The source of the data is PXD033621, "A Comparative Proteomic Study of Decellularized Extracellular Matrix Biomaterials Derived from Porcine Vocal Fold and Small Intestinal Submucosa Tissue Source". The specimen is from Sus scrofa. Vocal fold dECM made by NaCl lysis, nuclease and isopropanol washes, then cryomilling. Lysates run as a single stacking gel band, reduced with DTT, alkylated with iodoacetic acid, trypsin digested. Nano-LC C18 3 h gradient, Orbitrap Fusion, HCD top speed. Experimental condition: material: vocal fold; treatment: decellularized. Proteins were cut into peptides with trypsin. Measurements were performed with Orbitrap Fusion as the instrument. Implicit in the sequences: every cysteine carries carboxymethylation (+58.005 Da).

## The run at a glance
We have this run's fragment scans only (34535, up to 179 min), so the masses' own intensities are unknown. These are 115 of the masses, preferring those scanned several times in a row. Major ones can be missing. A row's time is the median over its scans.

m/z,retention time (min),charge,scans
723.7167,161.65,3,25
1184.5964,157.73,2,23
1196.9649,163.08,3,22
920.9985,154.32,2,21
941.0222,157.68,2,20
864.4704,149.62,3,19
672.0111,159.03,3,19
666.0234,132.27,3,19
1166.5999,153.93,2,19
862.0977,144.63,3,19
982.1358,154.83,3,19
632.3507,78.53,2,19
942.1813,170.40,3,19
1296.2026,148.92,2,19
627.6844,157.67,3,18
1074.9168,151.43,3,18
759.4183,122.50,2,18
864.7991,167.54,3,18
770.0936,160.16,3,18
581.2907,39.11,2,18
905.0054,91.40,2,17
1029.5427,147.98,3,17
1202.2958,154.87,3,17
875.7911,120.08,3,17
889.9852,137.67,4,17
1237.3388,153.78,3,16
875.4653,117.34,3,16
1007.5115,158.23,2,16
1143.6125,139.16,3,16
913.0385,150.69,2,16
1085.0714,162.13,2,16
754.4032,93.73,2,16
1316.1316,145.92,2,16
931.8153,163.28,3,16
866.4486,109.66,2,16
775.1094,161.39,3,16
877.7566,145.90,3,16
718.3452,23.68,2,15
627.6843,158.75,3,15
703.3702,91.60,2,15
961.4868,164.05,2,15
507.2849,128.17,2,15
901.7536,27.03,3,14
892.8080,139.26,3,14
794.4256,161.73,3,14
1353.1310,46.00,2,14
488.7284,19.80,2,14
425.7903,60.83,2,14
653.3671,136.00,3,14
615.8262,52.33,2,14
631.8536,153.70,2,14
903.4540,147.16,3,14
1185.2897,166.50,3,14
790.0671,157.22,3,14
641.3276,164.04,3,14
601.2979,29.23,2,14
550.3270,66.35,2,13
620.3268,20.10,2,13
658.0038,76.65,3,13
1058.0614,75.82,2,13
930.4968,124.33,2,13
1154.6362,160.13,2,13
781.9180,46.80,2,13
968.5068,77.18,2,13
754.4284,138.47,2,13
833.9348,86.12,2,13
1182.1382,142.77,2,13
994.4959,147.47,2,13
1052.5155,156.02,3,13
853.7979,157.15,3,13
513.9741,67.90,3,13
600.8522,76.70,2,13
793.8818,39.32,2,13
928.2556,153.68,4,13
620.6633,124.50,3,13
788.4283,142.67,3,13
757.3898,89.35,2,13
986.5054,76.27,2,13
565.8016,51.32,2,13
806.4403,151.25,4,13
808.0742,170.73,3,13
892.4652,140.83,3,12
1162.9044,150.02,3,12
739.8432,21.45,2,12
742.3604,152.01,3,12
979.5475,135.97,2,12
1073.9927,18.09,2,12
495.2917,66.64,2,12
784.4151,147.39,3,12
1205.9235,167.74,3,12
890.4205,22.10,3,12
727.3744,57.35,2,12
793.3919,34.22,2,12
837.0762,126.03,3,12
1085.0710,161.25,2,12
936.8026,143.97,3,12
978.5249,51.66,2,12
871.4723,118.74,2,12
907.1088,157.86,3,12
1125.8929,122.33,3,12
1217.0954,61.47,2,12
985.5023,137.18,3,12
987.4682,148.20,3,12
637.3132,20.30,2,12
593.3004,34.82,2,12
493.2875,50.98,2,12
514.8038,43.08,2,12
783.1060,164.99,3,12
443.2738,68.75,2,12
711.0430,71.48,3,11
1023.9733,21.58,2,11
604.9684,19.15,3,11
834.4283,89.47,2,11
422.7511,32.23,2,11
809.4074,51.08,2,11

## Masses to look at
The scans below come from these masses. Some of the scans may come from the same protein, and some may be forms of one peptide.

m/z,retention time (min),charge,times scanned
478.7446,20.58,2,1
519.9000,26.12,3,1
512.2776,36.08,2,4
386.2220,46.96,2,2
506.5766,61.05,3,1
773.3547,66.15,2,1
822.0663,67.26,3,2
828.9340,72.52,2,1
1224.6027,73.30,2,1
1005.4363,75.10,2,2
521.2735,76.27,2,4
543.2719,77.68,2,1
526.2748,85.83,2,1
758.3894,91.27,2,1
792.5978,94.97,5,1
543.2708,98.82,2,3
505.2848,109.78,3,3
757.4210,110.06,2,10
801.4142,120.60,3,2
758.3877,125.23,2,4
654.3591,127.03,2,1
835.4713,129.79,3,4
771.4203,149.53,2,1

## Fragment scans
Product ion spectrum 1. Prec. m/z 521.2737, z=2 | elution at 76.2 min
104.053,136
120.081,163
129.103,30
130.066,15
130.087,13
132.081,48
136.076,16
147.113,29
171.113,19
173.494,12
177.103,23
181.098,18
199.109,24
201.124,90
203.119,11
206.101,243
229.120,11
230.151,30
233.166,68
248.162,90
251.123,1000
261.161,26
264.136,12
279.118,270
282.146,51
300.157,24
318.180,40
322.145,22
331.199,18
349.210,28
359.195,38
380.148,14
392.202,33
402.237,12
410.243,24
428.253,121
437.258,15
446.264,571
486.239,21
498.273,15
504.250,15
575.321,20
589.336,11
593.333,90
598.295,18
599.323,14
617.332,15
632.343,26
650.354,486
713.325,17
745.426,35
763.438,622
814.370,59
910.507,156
Proposed peptide: MFLGFPTTK
Assignment confidence: almost certain
Source protein: Hemoglobin subunit alpha (HBA, P01965) (or a close relative)
Fragment matches: 147.11 [y1] | 248.16 [y2] | 349.21 [y3] | 446.26 [y4] | 593.33 [y5] | 650.35 [y6] | 763.44 [y7] | 910.51 [y8] | 279.12 [b2] | 392.20 [b3] | 129.10 [y1-H2O] | 130.09 [y1-NH3] | 230.15 [y2-H2O] | 331.20 [y3-H2O] | 428.25 [y4-H2O] | 575.32 [y5-H2O] | 632.34 [y6-H2O] | 745.43 [y7-H2O] | 251.12 [a2] | 171.11 [LG internal] | 181.10 [PT-H2O internal] | 199.11 [PT internal] | 233.17 [FL-CO internal] | 261.16 [FL internal] | 282.15 [PTT-H2O internal] | 300.16 [PTT internal] | 318.18 [FLG internal] | 104.05 [imm(M)] | 120.08 [imm(F)]

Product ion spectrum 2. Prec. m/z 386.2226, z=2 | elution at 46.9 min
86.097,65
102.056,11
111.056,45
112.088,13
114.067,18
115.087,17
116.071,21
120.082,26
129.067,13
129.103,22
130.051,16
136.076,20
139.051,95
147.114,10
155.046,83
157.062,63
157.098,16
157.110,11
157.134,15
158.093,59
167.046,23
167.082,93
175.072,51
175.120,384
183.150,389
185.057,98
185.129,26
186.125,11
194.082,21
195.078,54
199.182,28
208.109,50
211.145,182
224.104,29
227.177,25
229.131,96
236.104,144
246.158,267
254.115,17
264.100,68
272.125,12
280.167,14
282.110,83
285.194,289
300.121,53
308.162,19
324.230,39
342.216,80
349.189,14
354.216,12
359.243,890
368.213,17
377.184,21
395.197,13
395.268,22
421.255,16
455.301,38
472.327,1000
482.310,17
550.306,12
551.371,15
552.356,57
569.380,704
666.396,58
Proposed peptide: [Formyl]-SSPLLAR
Assignment confidence: about even
Next best: SS[Formyl]PLLAR, less likely; S[Formyl]SPLLAR, less likely
Source protein: Scavenger receptor cysteine-rich domain-containing protein DMBT1 (DMBT1, Q4A3R3)
Fragment matches under the best match: 175.12 [y1] | 246.16 [y2] | 359.24 [y3] | 472.33 [y4] | 569.38 [y5] | 285.19 [y5^2+] | 300.12 [b3] | 157.11 [y1-H2O] | 158.09 [y1-NH3] | 229.13 [y2-NH3] | 342.22 [y3-NH3] | 455.30 [y4-NH3] | 552.36 [y5-NH3] | 185.06 [b2-H2O] | 282.11 [b3-H2O] | 395.20 [b4-H2O] | 175.07 [a2] | 272.13 [a3] | 157.13 [LA-CO internal] | 183.15 [PL-CO internal] | 185.13 [LA internal] | 199.18 [LL-CO internal] | 211.15 [PL internal] | 227.18 [LL internal] | 324.23 [PLL internal] | 395.27 [PLLA internal] | 86.10 [imm(L/I)] | 112.09 [imm(R-NH3)]

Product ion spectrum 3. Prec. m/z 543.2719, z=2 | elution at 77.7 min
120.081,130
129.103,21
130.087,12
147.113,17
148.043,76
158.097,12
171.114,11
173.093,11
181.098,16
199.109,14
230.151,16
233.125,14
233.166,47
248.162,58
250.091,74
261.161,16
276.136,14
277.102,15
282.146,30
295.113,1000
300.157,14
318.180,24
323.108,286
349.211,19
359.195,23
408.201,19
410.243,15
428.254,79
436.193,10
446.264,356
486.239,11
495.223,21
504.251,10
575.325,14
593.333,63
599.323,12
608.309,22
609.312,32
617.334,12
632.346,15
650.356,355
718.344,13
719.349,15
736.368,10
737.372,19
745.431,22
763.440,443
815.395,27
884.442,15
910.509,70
Compared with scan 1, this peptide measures about 44.00 Da heavier. Recurring here: that scan's y1, y2, y3, y4, y5, y6, y7 and y8. Moved by the same mass: that scan's b2 to 323.11, b3 to 436.19.
Proposed peptide: [Formyl]-M[Oxidation]FLGFPTTK
Assignment confidence: highly likely
Source protein: Hemoglobin subunit alpha (HBA, P01965) (or a close relative)
Fragment matches: 147.11 [y1] | 248.16 [y2] | 349.21 [y3] | 446.26 [y4] | 593.33 [y5] | 650.36 [y6] | 763.44 [y7] | 910.51 [y8] | 323.11 [b2] | 436.19 [b3] | 129.10 [y1-H2O] | 130.09 [y1-NH3] | 230.15 [y2-H2O] | 428.25 [y4-H2O] | 575.33 [y5-H2O] | 632.35 [y6-H2O] | 745.43 [y7-H2O] | 148.04 [a1] | 295.11 [a2] | 408.20 [a3] | 171.11 [LG internal] | 181.10 [PT-H2O internal] | 199.11 [PT internal] | 233.17 [FL-CO internal] | 261.16 [FL internal] | 282.15 [PTT-H2O internal] | 300.16 [PTT internal] | 120.08 [imm(F)]

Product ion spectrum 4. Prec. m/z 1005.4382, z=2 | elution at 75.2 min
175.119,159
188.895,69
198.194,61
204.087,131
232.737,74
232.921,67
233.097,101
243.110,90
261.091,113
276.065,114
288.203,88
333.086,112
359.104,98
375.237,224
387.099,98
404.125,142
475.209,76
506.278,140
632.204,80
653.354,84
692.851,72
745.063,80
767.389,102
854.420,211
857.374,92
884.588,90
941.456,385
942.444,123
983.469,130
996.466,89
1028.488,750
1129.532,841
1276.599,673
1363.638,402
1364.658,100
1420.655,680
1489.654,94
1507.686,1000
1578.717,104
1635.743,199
Proposed peptide: VCNGASGSFTSSSNFMSIR
Assignment confidence: almost certain
Source protein: Scavenger receptor cysteine-rich domain-containing protein DMBT1 (DMBT1, Q4A3R3)
Fragment matches: 175.12 [y1] | 288.20 [y2] | 375.24 [y3] | 506.28 [y4] | 767.39 [y6] | 854.42 [y7] | 941.46 [y8] | 1028.49 [y9] | 1129.53 [y10] | 1276.60 [y11] | 1363.64 [y12] | 1420.66 [y13] | 1507.69 [y14] | 1578.72 [y15] | 1635.74 [y16] | 261.09 [b2] | 233.10 [a2] | 243.11 [NGA internal] | 276.07 [CN internal] | 333.09 [CNG internal] | 404.13 [CNGA internal]

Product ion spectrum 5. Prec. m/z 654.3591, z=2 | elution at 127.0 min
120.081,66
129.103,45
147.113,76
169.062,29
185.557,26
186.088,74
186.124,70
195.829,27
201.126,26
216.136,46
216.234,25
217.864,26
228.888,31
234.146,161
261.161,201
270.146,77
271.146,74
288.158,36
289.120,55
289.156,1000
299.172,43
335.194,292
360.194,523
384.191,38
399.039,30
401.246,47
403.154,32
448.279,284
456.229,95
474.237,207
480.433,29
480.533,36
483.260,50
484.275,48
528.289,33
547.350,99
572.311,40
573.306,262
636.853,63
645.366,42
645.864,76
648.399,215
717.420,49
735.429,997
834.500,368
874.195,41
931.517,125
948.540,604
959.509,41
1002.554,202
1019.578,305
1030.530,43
Proposed peptide: [Formyl]-FLANVSTVLTSK
Assignment confidence: highly likely
Source protein: Hemoglobin subunit alpha (HBA, P01965) (or a close relative)
Fragment matches: 147.11 [y1] | 234.15 [y2] | 335.19 [y3] | 448.28 [y4] | 547.35 [y5] | 648.40 [y6] | 735.43 [y7] | 834.50 [y8] | 948.54 [y9] | 1019.58 [y10] | 289.16 [b2] | 360.19 [b3] | 474.24 [b4] | 573.31 [b5] | 129.10 [y1-H2O] | 216.14 [y2-H2O] | 717.42 [y7-H2O] | 931.52 [y9-NH3] | 1002.55 [y10-NH3] | 271.15 [b2-H2O] | 456.23 [b4-H2O] | 261.16 [a2] | 645.37 [precursor-H2O^2+] | 186.09 [AN internal] | 201.13 [TV internal] | 270.15 [VST-H2O internal] | 288.16 [VST internal] | 299.17 [LAN internal] | 120.08 [imm(F)]

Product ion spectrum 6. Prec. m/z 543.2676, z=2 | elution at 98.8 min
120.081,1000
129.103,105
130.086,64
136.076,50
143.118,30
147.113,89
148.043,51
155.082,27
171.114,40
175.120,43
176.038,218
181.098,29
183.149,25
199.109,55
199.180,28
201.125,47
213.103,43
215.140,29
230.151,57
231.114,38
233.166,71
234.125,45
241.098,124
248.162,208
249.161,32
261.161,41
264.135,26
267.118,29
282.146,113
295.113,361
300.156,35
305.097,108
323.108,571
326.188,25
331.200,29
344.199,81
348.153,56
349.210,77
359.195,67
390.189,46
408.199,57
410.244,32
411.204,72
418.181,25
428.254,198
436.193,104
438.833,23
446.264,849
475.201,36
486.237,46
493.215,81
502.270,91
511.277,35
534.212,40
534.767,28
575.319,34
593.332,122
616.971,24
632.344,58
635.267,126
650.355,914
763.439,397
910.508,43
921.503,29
The same precursor as scan 3, but 21 min later. Recurring here: that scan's y1, y2, y3, y4, y5, y6, y7 and y8.
Proposed peptide: [Formyl]-M[Oxidation]FLGFPTTK
Assignment confidence: highly likely
Source protein: Hemoglobin subunit alpha (HBA, P01965) (or a close relative)
Fragment matches: 147.11 [y1] | 248.16 [y2] | 349.21 [y3] | 446.26 [y4] | 593.33 [y5] | 650.36 [y6] | 763.44 [y7] | 910.51 [y8] | 176.04 [b1] | 323.11 [b2] | 436.19 [b3] | 493.22 [b4] | 129.10 [y1-H2O] | 130.09 [y1-NH3] | 230.15 [y2-H2O] | 331.20 [y3-H2O] | 428.25 [y4-H2O] | 575.32 [y5-H2O] | 632.34 [y6-H2O] | 305.10 [b2-H2O] | 418.18 [b3-H2O] | 475.20 [b4-H2O] | 148.04 [a1] | 295.11 [a2] | 408.20 [a3] | 511.28 [precursor-CH4SO^2+] | 143.12 [LG-CO internal] | 171.11 [LG internal] | 181.10 [PT-H2O internal] | 199.11 [PT internal] | 233.17 [FL-CO internal] | 261.16 [FL internal] | 282.15 [PTT-H2O internal] | 300.16 [PTT internal] | 120.08 [imm(F)]

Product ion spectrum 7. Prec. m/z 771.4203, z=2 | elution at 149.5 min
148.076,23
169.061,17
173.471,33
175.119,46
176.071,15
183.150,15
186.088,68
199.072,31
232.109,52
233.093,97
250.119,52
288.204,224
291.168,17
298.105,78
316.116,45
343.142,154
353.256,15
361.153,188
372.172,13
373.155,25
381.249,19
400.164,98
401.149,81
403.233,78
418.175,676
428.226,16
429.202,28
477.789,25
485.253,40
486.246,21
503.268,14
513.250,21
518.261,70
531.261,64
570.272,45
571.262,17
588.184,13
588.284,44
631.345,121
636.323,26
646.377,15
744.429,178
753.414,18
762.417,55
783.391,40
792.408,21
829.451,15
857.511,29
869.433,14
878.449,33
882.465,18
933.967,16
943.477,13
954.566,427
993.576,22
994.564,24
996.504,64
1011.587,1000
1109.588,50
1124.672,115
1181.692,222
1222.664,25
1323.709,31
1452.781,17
Proposed peptide: [Formyl]-FGQGLGPILLDDLR
Assignment confidence: more likely than not
Source protein: Scavenger receptor cysteine-rich domain-containing protein DMBT1 (DMBT1, Q4A3R3), if the peptide is right
Fragment matches: 175.12 [y1] | 288.20 [y2] | 403.23 [y3] | 518.26 [y4] | 631.35 [y5] | 744.43 [y6] | 857.51 [y7] | 954.57 [y8] | 477.79 [y8^2+] | 1011.59 [y9] | 1124.67 [y10] | 1181.69 [y11] | 176.07 [b1] | 233.09 [b2] | 361.15 [b3] | 418.18 [b4] | 531.26 [b5] | 588.28 [b6] | 993.58 [y9-H2O] | 994.56 [y9-NH3] | 646.38 [y12-H2O^2+] | 343.14 [b3-H2O] | 400.16 [b4-H2O] | 401.15 [b4-NH3] | 513.25 [b5-H2O] | 570.27 [b6-H2O] | 148.08 [a1] | 762.42 [precursor-H2O^2+] | 186.09 [GQ internal] | 381.25 [LGPI internal]

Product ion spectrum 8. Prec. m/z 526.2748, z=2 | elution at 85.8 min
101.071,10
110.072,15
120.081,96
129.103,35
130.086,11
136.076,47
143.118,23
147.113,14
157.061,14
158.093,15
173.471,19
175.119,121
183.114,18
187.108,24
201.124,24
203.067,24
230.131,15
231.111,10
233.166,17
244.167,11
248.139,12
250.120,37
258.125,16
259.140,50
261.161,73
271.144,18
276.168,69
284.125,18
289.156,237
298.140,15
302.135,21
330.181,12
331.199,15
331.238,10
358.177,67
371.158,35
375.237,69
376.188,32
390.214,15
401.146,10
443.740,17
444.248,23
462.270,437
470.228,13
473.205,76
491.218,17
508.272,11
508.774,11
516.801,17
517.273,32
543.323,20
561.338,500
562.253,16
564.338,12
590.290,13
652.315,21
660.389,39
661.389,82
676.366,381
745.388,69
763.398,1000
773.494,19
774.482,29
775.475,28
Proposed peptide: [Formyl]-FISDVSVTR
Assignment confidence: more likely than not
Source protein: Scavenger receptor cysteine-rich domain-containing protein DMBT1 (DMBT1, Q4A3R3), if the peptide is right
Fragment matches: 175.12 [y1] | 276.17 [y2] | 375.24 [y3] | 462.27 [y4] | 561.34 [y5] | 676.37 [y6] | 763.40 [y7] | 289.16 [b2] | 376.19 [b3] | 491.22 [b4] | 590.29 [b5] | 158.09 [y1-NH3] | 259.14 [y2-NH3] | 543.32 [y5-H2O] | 745.39 [y7-H2O] | 271.14 [b2-H2O] | 358.18 [b3-H2O] | 473.21 [b4-H2O] | 261.16 [a2] | 517.27 [precursor-H2O^2+] | 183.11 [IS-H2O internal] | 187.11 [VS internal] | 201.12 [IS internal] | 203.07 [SD internal] | 284.13 [SDV-H2O internal] | 302.14 [SDV internal] | 120.08 [imm(F)]

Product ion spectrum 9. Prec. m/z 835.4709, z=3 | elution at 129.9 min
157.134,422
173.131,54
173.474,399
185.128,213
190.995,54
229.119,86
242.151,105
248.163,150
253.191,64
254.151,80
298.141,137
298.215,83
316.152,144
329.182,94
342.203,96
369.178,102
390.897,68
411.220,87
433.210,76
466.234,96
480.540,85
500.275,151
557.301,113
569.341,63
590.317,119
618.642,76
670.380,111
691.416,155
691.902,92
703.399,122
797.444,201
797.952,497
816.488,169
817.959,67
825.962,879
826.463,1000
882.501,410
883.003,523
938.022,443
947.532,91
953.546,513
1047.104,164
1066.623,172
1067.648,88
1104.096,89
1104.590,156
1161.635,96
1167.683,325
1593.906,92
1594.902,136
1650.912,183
Proposed peptide: ALLDSLQLGPDTLTIHLINEVTK
Assignment confidence: almost certain
Source protein: Neutral alpha-glucosidase AB (GANAB, P79403)
Fragment matches: 248.16 [y2] | 590.32 [y5] | 703.40 [y6] | 816.49 [y7] | 953.55 [y8] | 1066.62 [y9] | 1167.68 [y10] | 691.42 [y12^2+] | 1593.91 [y14] | 797.44 [y14^2+] | 1650.91 [y15] | 825.96 [y15^2+] | 882.50 [y16^2+] | 1104.10 [y20^2+] | 185.13 [b2] | 298.22 [b3] | 500.28 [b5] | 938.02 [y17-NH3^2+] | 157.13 [a2] | 229.12 [LD internal] | 242.15 [LQ internal] | 298.14 [LDS-H2O internal] | 316.15 [LDS internal] | 329.18 [SLQ internal] | 342.20 [LLD internal] | 826.46 [y15^2+ 13C] | 883.00 [y16^2+ 13C] | 1104.59 [y20^2+ 13C] | 1594.90 [y14 13C]

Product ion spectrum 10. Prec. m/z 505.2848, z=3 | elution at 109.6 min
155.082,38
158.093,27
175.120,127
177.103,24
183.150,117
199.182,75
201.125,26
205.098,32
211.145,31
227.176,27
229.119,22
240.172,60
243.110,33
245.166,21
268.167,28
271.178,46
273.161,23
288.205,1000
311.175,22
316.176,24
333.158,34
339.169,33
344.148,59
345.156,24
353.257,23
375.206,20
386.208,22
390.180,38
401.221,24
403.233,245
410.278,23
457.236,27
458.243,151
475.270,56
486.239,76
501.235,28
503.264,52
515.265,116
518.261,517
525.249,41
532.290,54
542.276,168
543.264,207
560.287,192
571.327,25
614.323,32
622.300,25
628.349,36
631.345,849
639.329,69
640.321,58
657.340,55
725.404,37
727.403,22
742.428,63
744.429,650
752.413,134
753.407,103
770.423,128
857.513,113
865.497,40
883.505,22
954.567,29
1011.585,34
Proposed peptide: FGQGLGPILLDDLR
Assignment confidence: almost certain
Source protein: Scavenger receptor cysteine-rich domain-containing protein DMBT1 (DMBT1, Q4A3R3)
Fragment matches: 175.12 [y1] | 288.21 [y2] | 403.23 [y3] | 518.26 [y4] | 631.35 [y5] | 316.18 [y5^2+] | 744.43 [y6] | 857.51 [y7] | 954.57 [y8] | 1011.59 [y9] | 205.10 [b2] | 333.16 [b3] | 390.18 [b4] | 503.26 [b5] | 560.29 [b6] | 657.34 [b7] | 770.42 [b8] | 883.51 [b9] | 158.09 [y1-NH3] | 271.18 [y2-NH3] | 386.21 [y3-NH3] | 501.24 [y4-NH3] | 614.32 [y5-NH3] | 727.40 [y6-NH3] | 486.24 [b5-NH3] | 542.28 [b6-H2O] | 543.26 [b6-NH3] | 639.33 [b7-H2O] | 752.41 [b8-H2O] | 865.50 [b9-H2O] | 177.10 [a2] | 475.27 [a5] | 532.29 [a6] | 742.43 [a8] | 155.08 [GP internal] | 183.15 [PI-CO internal] | 199.18 [IL-CO internal] | 201.13 [LD-CO internal] | 211.15 [PI internal] | 227.18 [IL internal] | 229.12 [LD internal] | 243.11 [GQG internal] | 268.17 [LGP internal] | 344.15 [LDD internal]

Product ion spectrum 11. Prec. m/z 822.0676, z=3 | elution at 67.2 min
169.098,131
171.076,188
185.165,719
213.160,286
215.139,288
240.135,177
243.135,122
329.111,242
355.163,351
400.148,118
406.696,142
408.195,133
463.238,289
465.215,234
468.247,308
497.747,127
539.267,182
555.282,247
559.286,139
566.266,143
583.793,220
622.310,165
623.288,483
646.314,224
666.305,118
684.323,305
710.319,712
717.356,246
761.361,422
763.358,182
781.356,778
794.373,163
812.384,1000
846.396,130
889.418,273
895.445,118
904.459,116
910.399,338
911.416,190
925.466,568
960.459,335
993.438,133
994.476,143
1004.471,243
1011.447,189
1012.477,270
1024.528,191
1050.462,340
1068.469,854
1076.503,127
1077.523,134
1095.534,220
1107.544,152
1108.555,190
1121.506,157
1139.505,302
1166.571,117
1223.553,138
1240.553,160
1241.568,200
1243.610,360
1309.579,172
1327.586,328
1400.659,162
Proposed peptide: VIPAADLSEQISTAGTEASGTGNM[Oxidation]K
Assignment confidence: almost certain
Source protein: Alpha-1,4 glucan phosphorylase (A0A8D2C2H4)
Fragment matches: 408.20 [y3] | 465.22 [y4] | 566.27 [y5] | 623.29 [y6] | 710.32 [y7] | 781.36 [y8] | 910.40 [y9] | 1011.45 [y10] | 1068.47 [y11] | 1139.51 [y12] | 1240.55 [y13] | 1327.59 [y14] | 213.16 [b2] | 1024.53 [b10] | 559.29 [y6-CH4SO] | 717.36 [y8-CH4SO] | 846.40 [y9-CH4SO] | 993.44 [y10-H2O] | 1004.47 [y11-CH4SO] | 1050.46 [y11-H2O] | 1121.51 [y12-H2O] | 1309.58 [y14-H2O] | 185.17 [a2] | 240.14 [PAA internal] | 355.16 [PAAD internal] | 468.25 [PAADL internal] | 555.28 [PAADLS internal]

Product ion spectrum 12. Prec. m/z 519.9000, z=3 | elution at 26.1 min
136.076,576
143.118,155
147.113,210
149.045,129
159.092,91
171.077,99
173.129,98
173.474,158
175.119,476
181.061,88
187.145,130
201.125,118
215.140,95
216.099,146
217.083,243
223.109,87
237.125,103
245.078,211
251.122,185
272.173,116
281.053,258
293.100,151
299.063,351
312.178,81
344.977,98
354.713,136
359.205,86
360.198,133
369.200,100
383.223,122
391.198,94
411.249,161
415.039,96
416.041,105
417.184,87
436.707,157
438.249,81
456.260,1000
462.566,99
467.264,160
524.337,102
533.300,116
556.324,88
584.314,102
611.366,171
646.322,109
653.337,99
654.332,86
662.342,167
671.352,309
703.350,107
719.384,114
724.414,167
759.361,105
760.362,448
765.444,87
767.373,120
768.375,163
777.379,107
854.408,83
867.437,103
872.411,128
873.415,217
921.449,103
Proposed peptide: DETYQSYSQPSPR
Assignment confidence: almost certain
Source protein: Scavenger receptor cysteine-rich domain-containing protein DMBT1 (DMBT1, Q4A3R3)
Fragment matches: 175.12 [y1] | 272.17 [y2] | 359.21 [y3] | 456.26 [y4] | 584.31 [y5] | 671.35 [y6] | 921.45 [y8] | 245.08 [b2] | 438.25 [y4-H2O] | 653.34 [y6-H2O] | 654.33 [y6-NH3] | 217.08 [a2] | 136.08 [imm(Y)]

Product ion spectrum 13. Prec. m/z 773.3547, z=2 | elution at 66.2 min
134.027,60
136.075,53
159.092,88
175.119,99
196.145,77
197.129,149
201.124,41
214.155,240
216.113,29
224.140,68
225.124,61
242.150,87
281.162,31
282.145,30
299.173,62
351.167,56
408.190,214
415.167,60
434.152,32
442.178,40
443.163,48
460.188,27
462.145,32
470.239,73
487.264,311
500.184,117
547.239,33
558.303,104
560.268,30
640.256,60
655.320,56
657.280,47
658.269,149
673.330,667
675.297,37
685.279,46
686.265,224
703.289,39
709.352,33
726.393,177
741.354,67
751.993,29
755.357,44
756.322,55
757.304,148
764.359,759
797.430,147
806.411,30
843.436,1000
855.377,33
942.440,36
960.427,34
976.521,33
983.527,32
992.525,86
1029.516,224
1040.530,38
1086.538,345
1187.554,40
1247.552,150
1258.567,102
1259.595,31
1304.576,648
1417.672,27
Proposed peptide: QLGCGWAVS[Formyl]APGSAR
Assignment confidence: highly likely
Source protein: Scavenger receptor cysteine-rich domain-containing protein DMBT1 (DMBT1, Q4A3R3)
Fragment matches: 175.12 [y1] | 487.26 [y5] | 558.30 [y6] | 673.33 [y7] | 843.44 [y9] | 1029.52 [y10] | 1086.54 [y11] | 1247.55 [y12] | 1304.58 [y13] | 242.15 [b2] | 299.17 [b3] | 460.19 [b4] | 703.29 [b6] | 470.24 [y5-NH3] | 655.32 [y7-H2O] | 224.14 [b2-H2O] | 225.12 [b2-NH3] | 281.16 [b3-H2O] | 282.15 [b3-NH3] | 442.18 [b4-H2O] | 443.16 [b4-NH3] | 500.18 [b5-NH3] | 685.28 [b6-H2O] | 686.27 [b6-NH3] | 756.32 [b7-H2O] | 757.30 [b7-NH3] | 214.16 [a2] | 675.30 [a6] | 764.36 [precursor-H2O^2+] | 462.15 [GCGW internal] | 159.09 [imm(W)]

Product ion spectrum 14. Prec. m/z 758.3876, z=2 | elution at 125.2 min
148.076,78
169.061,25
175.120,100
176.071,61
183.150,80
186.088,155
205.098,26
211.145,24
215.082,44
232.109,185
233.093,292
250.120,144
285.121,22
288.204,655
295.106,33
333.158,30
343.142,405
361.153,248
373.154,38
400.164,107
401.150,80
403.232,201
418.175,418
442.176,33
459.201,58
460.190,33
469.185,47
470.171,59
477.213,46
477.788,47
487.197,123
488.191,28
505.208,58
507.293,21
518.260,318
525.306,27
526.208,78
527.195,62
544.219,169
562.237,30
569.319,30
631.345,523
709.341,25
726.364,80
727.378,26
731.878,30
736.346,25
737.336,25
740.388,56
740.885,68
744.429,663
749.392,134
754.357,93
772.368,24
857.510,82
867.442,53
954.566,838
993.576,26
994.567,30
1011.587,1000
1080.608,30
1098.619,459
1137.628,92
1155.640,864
Proposed peptide: [Formyl]-FGQGSGPILLDDLR
Assignment confidence: more likely than not
Source protein: Scavenger receptor cysteine-rich domain-containing protein DMBT1 (DMBT1, Q4A3R3), if the peptide is right
Fragment matches: 175.12 [y1] | 288.20 [y2] | 403.23 [y3] | 518.26 [y4] | 631.35 [y5] | 744.43 [y6] | 857.51 [y7] | 954.57 [y8] | 477.79 [y8^2+] | 1011.59 [y9] | 1098.62 [y10] | 1155.64 [y11] | 176.07 [b1] | 233.09 [b2] | 361.15 [b3] | 418.18 [b4] | 505.21 [b5] | 772.37 [b8] | 993.58 [y9-H2O] | 994.57 [y9-NH3] | 1080.61 [y10-H2O] | 1137.63 [y11-H2O] | 569.32 [y11-H2O^2+] | 215.08 [b2-H2O] | 343.14 [b3-H2O] | 400.16 [b4-H2O] | 401.15 [b4-NH3] | 487.20 [b5-H2O] | 544.22 [b6-H2O] | 754.36 [b8-H2O] | 867.44 [b9-H2O] | 148.08 [a1] | 205.10 [a2] | 333.16 [a3] | 477.21 [a5] | 749.39 [precursor-H2O^2+] | 183.15 [PI-CO internal] | 186.09 [GQ internal] | 211.15 [PI internal]

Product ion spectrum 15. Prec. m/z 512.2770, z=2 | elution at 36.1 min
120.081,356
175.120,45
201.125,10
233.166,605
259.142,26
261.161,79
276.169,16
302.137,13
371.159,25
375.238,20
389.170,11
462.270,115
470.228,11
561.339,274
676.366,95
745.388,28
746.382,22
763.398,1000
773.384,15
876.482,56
Proposed peptide: FISDVSVTR
Assignment confidence: almost certain
Source protein: Scavenger receptor cysteine-rich domain-containing protein DMBT1 (DMBT1, Q4A3R3)
Fragment matches: 175.12 [y1] | 276.17 [y2] | 375.24 [y3] | 462.27 [y4] | 561.34 [y5] | 676.37 [y6] | 763.40 [y7] | 876.48 [y8] | 261.16 [b2] | 259.14 [y2-NH3] | 745.39 [y7-H2O] | 233.17 [a2] | 201.13 [IS internal] | 302.14 [SDV internal] | 389.17 [SDVS internal] | 120.08 [imm(F)]

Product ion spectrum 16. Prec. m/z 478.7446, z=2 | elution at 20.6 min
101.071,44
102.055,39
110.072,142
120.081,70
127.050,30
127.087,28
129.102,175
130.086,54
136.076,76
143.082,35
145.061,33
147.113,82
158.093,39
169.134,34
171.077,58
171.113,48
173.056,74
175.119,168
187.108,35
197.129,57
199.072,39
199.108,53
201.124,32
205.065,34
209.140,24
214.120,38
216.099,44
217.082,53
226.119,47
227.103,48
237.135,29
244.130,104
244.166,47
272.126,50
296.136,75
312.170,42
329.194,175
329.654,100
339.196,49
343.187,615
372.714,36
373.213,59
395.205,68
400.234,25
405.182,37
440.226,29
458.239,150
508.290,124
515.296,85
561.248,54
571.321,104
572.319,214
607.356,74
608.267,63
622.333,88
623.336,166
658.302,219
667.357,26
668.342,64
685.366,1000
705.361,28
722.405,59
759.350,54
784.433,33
Proposed peptide: GDVNIEGPR
Assignment confidence: almost certain
Source protein: AHNAK nucleoprotein (AHNAK, A0ABB5UP96)
Fragment matches: 175.12 [y1] | 329.19 [y3] | 458.24 [y4] | 571.32 [y5] | 685.37 [y6] | 343.19 [y6^2+] | 784.43 [y7] | 173.06 [b2] | 272.13 [b3] | 158.09 [y1-NH3] | 312.17 [y3-NH3] | 440.23 [y4-H2O] | 667.36 [y6-H2O] | 668.34 [y6-NH3] | 145.06 [a2] | 244.13 [a3] | 214.12 [VN internal] | 102.06 [imm(E)]

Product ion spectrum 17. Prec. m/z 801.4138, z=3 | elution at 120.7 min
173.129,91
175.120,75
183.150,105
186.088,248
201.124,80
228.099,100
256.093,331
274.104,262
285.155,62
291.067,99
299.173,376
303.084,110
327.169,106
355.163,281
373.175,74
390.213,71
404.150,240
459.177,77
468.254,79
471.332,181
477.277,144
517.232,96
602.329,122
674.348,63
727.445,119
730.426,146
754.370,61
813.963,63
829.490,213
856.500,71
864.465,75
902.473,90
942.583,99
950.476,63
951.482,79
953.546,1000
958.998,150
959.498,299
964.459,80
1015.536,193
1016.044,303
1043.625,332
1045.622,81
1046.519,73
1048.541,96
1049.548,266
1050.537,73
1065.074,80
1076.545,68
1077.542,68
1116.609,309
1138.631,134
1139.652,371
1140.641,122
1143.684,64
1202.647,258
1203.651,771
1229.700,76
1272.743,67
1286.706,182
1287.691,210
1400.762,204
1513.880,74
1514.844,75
Proposed peptide: DGTVLCELINGLYPEGQAPVKK
Assignment confidence: almost certain
Source protein: Transgelin (TAGLN2, A0A4X1VW58)
Fragment matches: 471.33 [y4] | 727.45 [y7] | 856.50 [y8] | 953.55 [y9] | 477.28 [y9^2+] | 1116.61 [y10] | 1229.70 [y11] | 1286.71 [y12] | 1400.76 [y13] | 813.96 [y15^2+] | 959.00 [y17^2+] | 1015.54 [y18^2+] | 1065.07 [y19^2+] | 274.10 [b3] | 373.18 [b4] | 950.48 [y17-NH3^2+] | 256.09 [b3-H2O] | 355.16 [b4-H2O] | 468.25 [b5-H2O] | 285.16 [ING internal] | 404.15 [LCE internal] | 517.23 [LCEL internal] | 959.50 [y17^2+ 13C] | 1016.04 [y18^2+ 13C]

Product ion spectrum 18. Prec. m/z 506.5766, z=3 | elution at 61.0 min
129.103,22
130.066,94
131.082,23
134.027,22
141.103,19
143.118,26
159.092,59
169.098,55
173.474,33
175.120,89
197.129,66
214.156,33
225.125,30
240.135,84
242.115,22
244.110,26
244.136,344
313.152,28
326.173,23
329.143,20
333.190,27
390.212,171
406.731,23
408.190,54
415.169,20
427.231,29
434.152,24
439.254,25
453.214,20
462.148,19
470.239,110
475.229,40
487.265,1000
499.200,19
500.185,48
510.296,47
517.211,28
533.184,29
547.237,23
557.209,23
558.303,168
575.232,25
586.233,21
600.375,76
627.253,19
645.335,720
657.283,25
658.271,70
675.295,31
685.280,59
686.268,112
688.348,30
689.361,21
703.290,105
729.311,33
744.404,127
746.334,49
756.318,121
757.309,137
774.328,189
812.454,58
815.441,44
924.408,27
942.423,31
Compared with scan 13, this peptide measures about 27.99 Da lighter. Shared peaks include that scan's b6, y1, y5 and y6. Moved by the same mass: that scan's y7 to 645.34, y9 to 815.44.
Proposed peptide: QLGCGWAVSAPGSAR
Assignment confidence: almost certain
Source protein: Scavenger receptor cysteine-rich domain-containing protein DMBT1 (DMBT1, Q4A3R3)
Fragment matches: 175.12 [y1] | 333.19 [y3] | 390.21 [y4] | 487.27 [y5] | 244.14 [y5^2+] | 558.30 [y6] | 645.34 [y7] | 744.40 [y8] | 815.44 [y9] | 517.21 [b5] | 703.29 [b6] | 774.33 [b7] | 470.24 [y5-NH3] | 225.13 [b2-NH3] | 499.20 [b5-H2O] | 500.19 [b5-NH3] | 685.28 [b6-H2O] | 686.27 [b6-NH3] | 756.32 [b7-H2O] | 757.31 [b7-NH3] | 942.42 [b9-H2O] | 214.16 [a2] | 675.30 [a6] | 746.33 [a7] | 141.10 [AP-CO internal] | 169.10 [AP internal] | 242.12 [PGS internal] | 244.11 [GW internal] | 313.15 [SAPG internal] | 462.15 [GCGW internal] | 159.09 [imm(W)]

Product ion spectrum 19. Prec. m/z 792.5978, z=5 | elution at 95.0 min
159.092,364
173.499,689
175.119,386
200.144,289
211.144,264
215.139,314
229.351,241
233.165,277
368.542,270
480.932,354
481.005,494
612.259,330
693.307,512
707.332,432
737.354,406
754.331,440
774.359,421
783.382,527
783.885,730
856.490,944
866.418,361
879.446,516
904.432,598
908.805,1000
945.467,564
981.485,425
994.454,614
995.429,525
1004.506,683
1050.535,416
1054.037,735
Proposed peptide: none found

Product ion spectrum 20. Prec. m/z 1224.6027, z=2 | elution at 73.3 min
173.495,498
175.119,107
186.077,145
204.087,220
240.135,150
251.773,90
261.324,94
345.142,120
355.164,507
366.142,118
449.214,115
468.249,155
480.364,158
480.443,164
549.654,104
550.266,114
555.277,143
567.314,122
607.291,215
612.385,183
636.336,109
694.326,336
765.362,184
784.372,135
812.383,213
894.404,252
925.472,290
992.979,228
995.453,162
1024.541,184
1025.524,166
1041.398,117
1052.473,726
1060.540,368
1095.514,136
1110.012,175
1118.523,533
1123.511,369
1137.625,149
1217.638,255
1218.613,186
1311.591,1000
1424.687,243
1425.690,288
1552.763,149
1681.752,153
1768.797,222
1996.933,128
Compared with scan 11, the neutral mass is about 15.99 Da lighter. Recurring here: scan 11's b10. Shifted by that mass: that scan's y4 to 449.21, y5 to 550.27, y6 to 607.29, y7 to 694.33, y8 to 765.36.
Proposed peptide: VIPAADLSEQISTAGTEASGTGNMK
Assignment confidence: almost certain
Source protein: Alpha-1,4 glucan phosphorylase (A0A8D2C2H4)
Fragment matches: 449.21 [y4] | 550.27 [y5] | 607.29 [y6] | 694.33 [y7] | 765.36 [y8] | 894.40 [y9] | 995.45 [y10] | 1052.47 [y11] | 1123.51 [y12] | 1311.59 [y14] | 1424.69 [y15] | 1552.76 [y16] | 1681.75 [y17] | 1768.80 [y18] | 1996.93 [y20] | 1118.52 [y23^2+] | 567.31 [b6] | 1024.54 [b10] | 1137.63 [b11] | 1110.01 [y23-NH3^2+] | 240.14 [PAA internal] | 345.14 [SEQ internal] | 355.16 [PAAD internal] | 468.25 [PAADL internal] | 555.28 [PAADLS internal] | 1425.69 [y15 13C]

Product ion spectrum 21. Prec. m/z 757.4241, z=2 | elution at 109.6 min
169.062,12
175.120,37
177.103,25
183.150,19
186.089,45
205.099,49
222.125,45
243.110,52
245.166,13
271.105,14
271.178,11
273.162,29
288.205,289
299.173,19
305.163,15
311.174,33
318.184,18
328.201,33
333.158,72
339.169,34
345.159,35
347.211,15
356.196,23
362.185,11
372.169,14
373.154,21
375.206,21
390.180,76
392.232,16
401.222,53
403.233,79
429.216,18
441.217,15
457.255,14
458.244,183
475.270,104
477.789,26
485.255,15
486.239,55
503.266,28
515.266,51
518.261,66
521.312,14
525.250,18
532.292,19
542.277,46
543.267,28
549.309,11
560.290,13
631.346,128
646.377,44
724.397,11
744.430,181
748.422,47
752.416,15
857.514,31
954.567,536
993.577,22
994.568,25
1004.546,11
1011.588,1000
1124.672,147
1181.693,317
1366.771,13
The same neutral mass as scan 10, in a different charge state and at about the same time. Shared peaks include that scan's y2, y3, y4, y5, y6, y7, y8 and y9.
Proposed peptide: FGQGLGPILLDDLR
Assignment confidence: almost certain
Source protein: Scavenger receptor cysteine-rich domain-containing protein DMBT1 (DMBT1, Q4A3R3)
Fragment matches: 175.12 [y1] | 288.21 [y2] | 403.23 [y3] | 518.26 [y4] | 631.35 [y5] | 744.43 [y6] | 857.51 [y7] | 954.57 [y8] | 477.79 [y8^2+] | 1011.59 [y9] | 1124.67 [y10] | 1181.69 [y11] | 1366.77 [y13] | 205.10 [b2] | 333.16 [b3] | 390.18 [b4] | 503.27 [b5] | 560.29 [b6] | 271.18 [y2-NH3] | 993.58 [y9-H2O] | 994.57 [y9-NH3] | 646.38 [y12-H2O^2+] | 372.17 [b4-H2O] | 373.15 [b4-NH3] | 485.26 [b5-H2O] | 486.24 [b5-NH3] | 542.28 [b6-H2O] | 752.42 [b8-H2O] | 177.10 [a2] | 305.16 [a3] | 362.19 [a4] | 475.27 [a5] | 532.29 [a6] | 748.42 [precursor-H2O^2+] | 186.09 [GQ internal] | 243.11 [GQG internal] | 299.17 [QGL internal] | 356.20 [GQGL internal]

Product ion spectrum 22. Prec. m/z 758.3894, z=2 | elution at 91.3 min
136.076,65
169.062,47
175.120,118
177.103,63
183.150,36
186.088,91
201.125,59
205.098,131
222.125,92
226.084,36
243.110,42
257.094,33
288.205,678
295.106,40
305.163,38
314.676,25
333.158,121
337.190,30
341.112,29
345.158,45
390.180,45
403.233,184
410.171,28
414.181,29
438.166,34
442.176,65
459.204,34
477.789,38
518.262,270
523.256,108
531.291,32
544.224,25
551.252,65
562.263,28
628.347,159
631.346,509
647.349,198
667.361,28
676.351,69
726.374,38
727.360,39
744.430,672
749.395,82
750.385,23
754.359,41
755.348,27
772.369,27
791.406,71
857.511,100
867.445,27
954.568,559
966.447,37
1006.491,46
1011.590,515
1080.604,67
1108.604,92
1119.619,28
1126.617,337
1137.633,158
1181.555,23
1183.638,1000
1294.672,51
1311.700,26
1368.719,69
Proposed peptide: FGQGS[Formyl]GPILLDDLR
Assignment confidence: highly likely
Source protein: Scavenger receptor cysteine-rich domain-containing protein DMBT1 (DMBT1, Q4A3R3)
Fragment matches: 175.12 [y1] | 288.21 [y2] | 403.23 [y3] | 518.26 [y4] | 631.35 [y5] | 744.43 [y6] | 857.51 [y7] | 954.57 [y8] | 477.79 [y8^2+] | 1011.59 [y9] | 1126.62 [y10] | 1183.64 [y11] | 1311.70 [y12] | 1368.72 [y13] | 205.10 [b2] | 333.16 [b3] | 390.18 [b4] | 772.37 [b8] | 1108.60 [y10-H2O] | 1294.67 [y12-NH3] | 647.35 [y12-H2O^2+] | 676.35 [y13-NH3^2+] | 544.22 [b6-H2O] | 754.36 [b8-H2O] | 755.35 [b8-NH3] | 867.45 [b9-H2O] | 177.10 [a2] | 305.16 [a3] | 749.40 [precursor-H2O^2+] | 186.09 [GQ internal] | 243.11 [GQG internal]

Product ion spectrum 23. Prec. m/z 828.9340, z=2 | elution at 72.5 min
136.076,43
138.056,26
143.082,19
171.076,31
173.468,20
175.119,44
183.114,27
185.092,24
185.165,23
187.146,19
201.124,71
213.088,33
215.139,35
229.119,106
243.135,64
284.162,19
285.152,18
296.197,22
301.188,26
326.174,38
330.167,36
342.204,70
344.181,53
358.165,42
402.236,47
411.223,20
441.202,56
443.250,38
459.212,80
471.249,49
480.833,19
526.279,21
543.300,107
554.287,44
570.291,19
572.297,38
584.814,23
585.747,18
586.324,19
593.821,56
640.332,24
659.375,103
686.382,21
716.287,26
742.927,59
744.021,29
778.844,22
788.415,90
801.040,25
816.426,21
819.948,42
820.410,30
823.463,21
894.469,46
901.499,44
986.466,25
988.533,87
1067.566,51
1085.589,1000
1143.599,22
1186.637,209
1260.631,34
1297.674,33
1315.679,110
Proposed peptide: LDIETPSLEGTVTGPK
Assignment confidence: almost certain
Source protein: AHNAK nucleoprotein (AHNAK, A0ABB5UP96)
Fragment matches: 301.19 [y3] | 402.24 [y4] | 659.38 [y7] | 788.42 [y8] | 901.50 [y9] | 988.53 [y10] | 1085.59 [y11] | 543.30 [y11^2+] | 1186.64 [y12] | 593.82 [y12^2+] | 1315.68 [y13] | 229.12 [b2] | 342.20 [b3] | 471.25 [b4] | 572.30 [b5] | 284.16 [y3-NH3] | 584.81 [y12-H2O^2+] | 1297.67 [y13-H2O] | 554.29 [b5-H2O] | 201.12 [a2] | 443.25 [a4] | 185.09 [PS internal] | 215.14 [IE-CO internal] | 243.14 [IE internal] | 326.17 [IET-H2O internal] | 330.17 [SLE internal] | 344.18 [IET internal] | 358.17 [DIE internal] | 459.21 [DIET internal]

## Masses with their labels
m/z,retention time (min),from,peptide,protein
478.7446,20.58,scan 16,GDVNIEGPR,AHNAK
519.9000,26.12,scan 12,DETYQSYSQPSPR,DMBT1
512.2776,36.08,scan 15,FISDVSVTR,DMBT1
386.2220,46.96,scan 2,[Formyl]-SSPLLAR (site uncertain),DMBT1
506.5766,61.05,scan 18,QLGCGWAVSAPGSAR,DMBT1
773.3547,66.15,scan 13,QLGCGWAVS[Formyl]APGSAR,DMBT1
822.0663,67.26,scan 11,VIPAADLSEQISTAGTEASGTGNM[Oxidation]K,"Alpha-1,4 glucan phosphorylase (A0A8D2C2H4)"
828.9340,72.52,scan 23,LDIETPSLEGTVTGPK,AHNAK
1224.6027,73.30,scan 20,VIPAADLSEQISTAGTEASGTGNMK,"Alpha-1,4 glucan phosphorylase (A0A8D2C2H4)"
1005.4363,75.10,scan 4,VCNGASGSFTSSSNFMSIR,DMBT1
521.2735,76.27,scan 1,MFLGFPTTK,HBA (or a close relative)
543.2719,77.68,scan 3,[Formyl]-M[Oxidation]FLGFPTTK,HBA (or a close relative)
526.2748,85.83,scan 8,[Formyl]-FISDVSVTR (uncertain),"DMBT1, if the peptide is right"
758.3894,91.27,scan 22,FGQGS[Formyl]GPILLDDLR,DMBT1
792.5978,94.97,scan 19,no label,-
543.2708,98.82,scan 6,[Formyl]-M[Oxidation]FLGFPTTK,HBA (or a close relative)
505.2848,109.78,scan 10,FGQGLGPILLDDLR,DMBT1
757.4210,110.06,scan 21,FGQGLGPILLDDLR,DMBT1
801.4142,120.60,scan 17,DGTVLCELINGLYPEGQAPVKK,TAGLN2
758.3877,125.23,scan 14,[Formyl]-FGQGSGPILLDDLR (uncertain),"DMBT1, if the peptide is right"
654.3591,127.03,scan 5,[Formyl]-FLANVSTVLTSK,HBA (or a close relative)
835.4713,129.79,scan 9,ALLDSLQLGPDTLTIHLINEVTK,GANAB
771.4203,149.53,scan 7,[Formyl]-FGQGLGPILLDDLR (uncertain),"DMBT1, if the peptide is right"

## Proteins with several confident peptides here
- Scans 1, 3, 5 and 6: 2 peptides of Hemoglobin subunit alpha (HBA, P01965). These scans cover residues 32-40 and 128-139 of its 141 residues.
- Scans 2, 4, 10, 12, 13, 15, 18, 21 and 22: 7 peptides of Scavenger receptor cysteine-rich domain-containing protein DMBT1 (DMBT1, Q4A3R3). These scans cover residues 124-152, 287-300, 817-851 and 1063-1075 of its 1204 residues. Scans 7, 8 and 14 may belong here too.
- Scans 16 and 23: 2 peptides of AHNAK nucleoprotein (AHNAK, A0ABB5UP96). These scans cover residues 541-556 and 3611-3619 of its 6127 residues.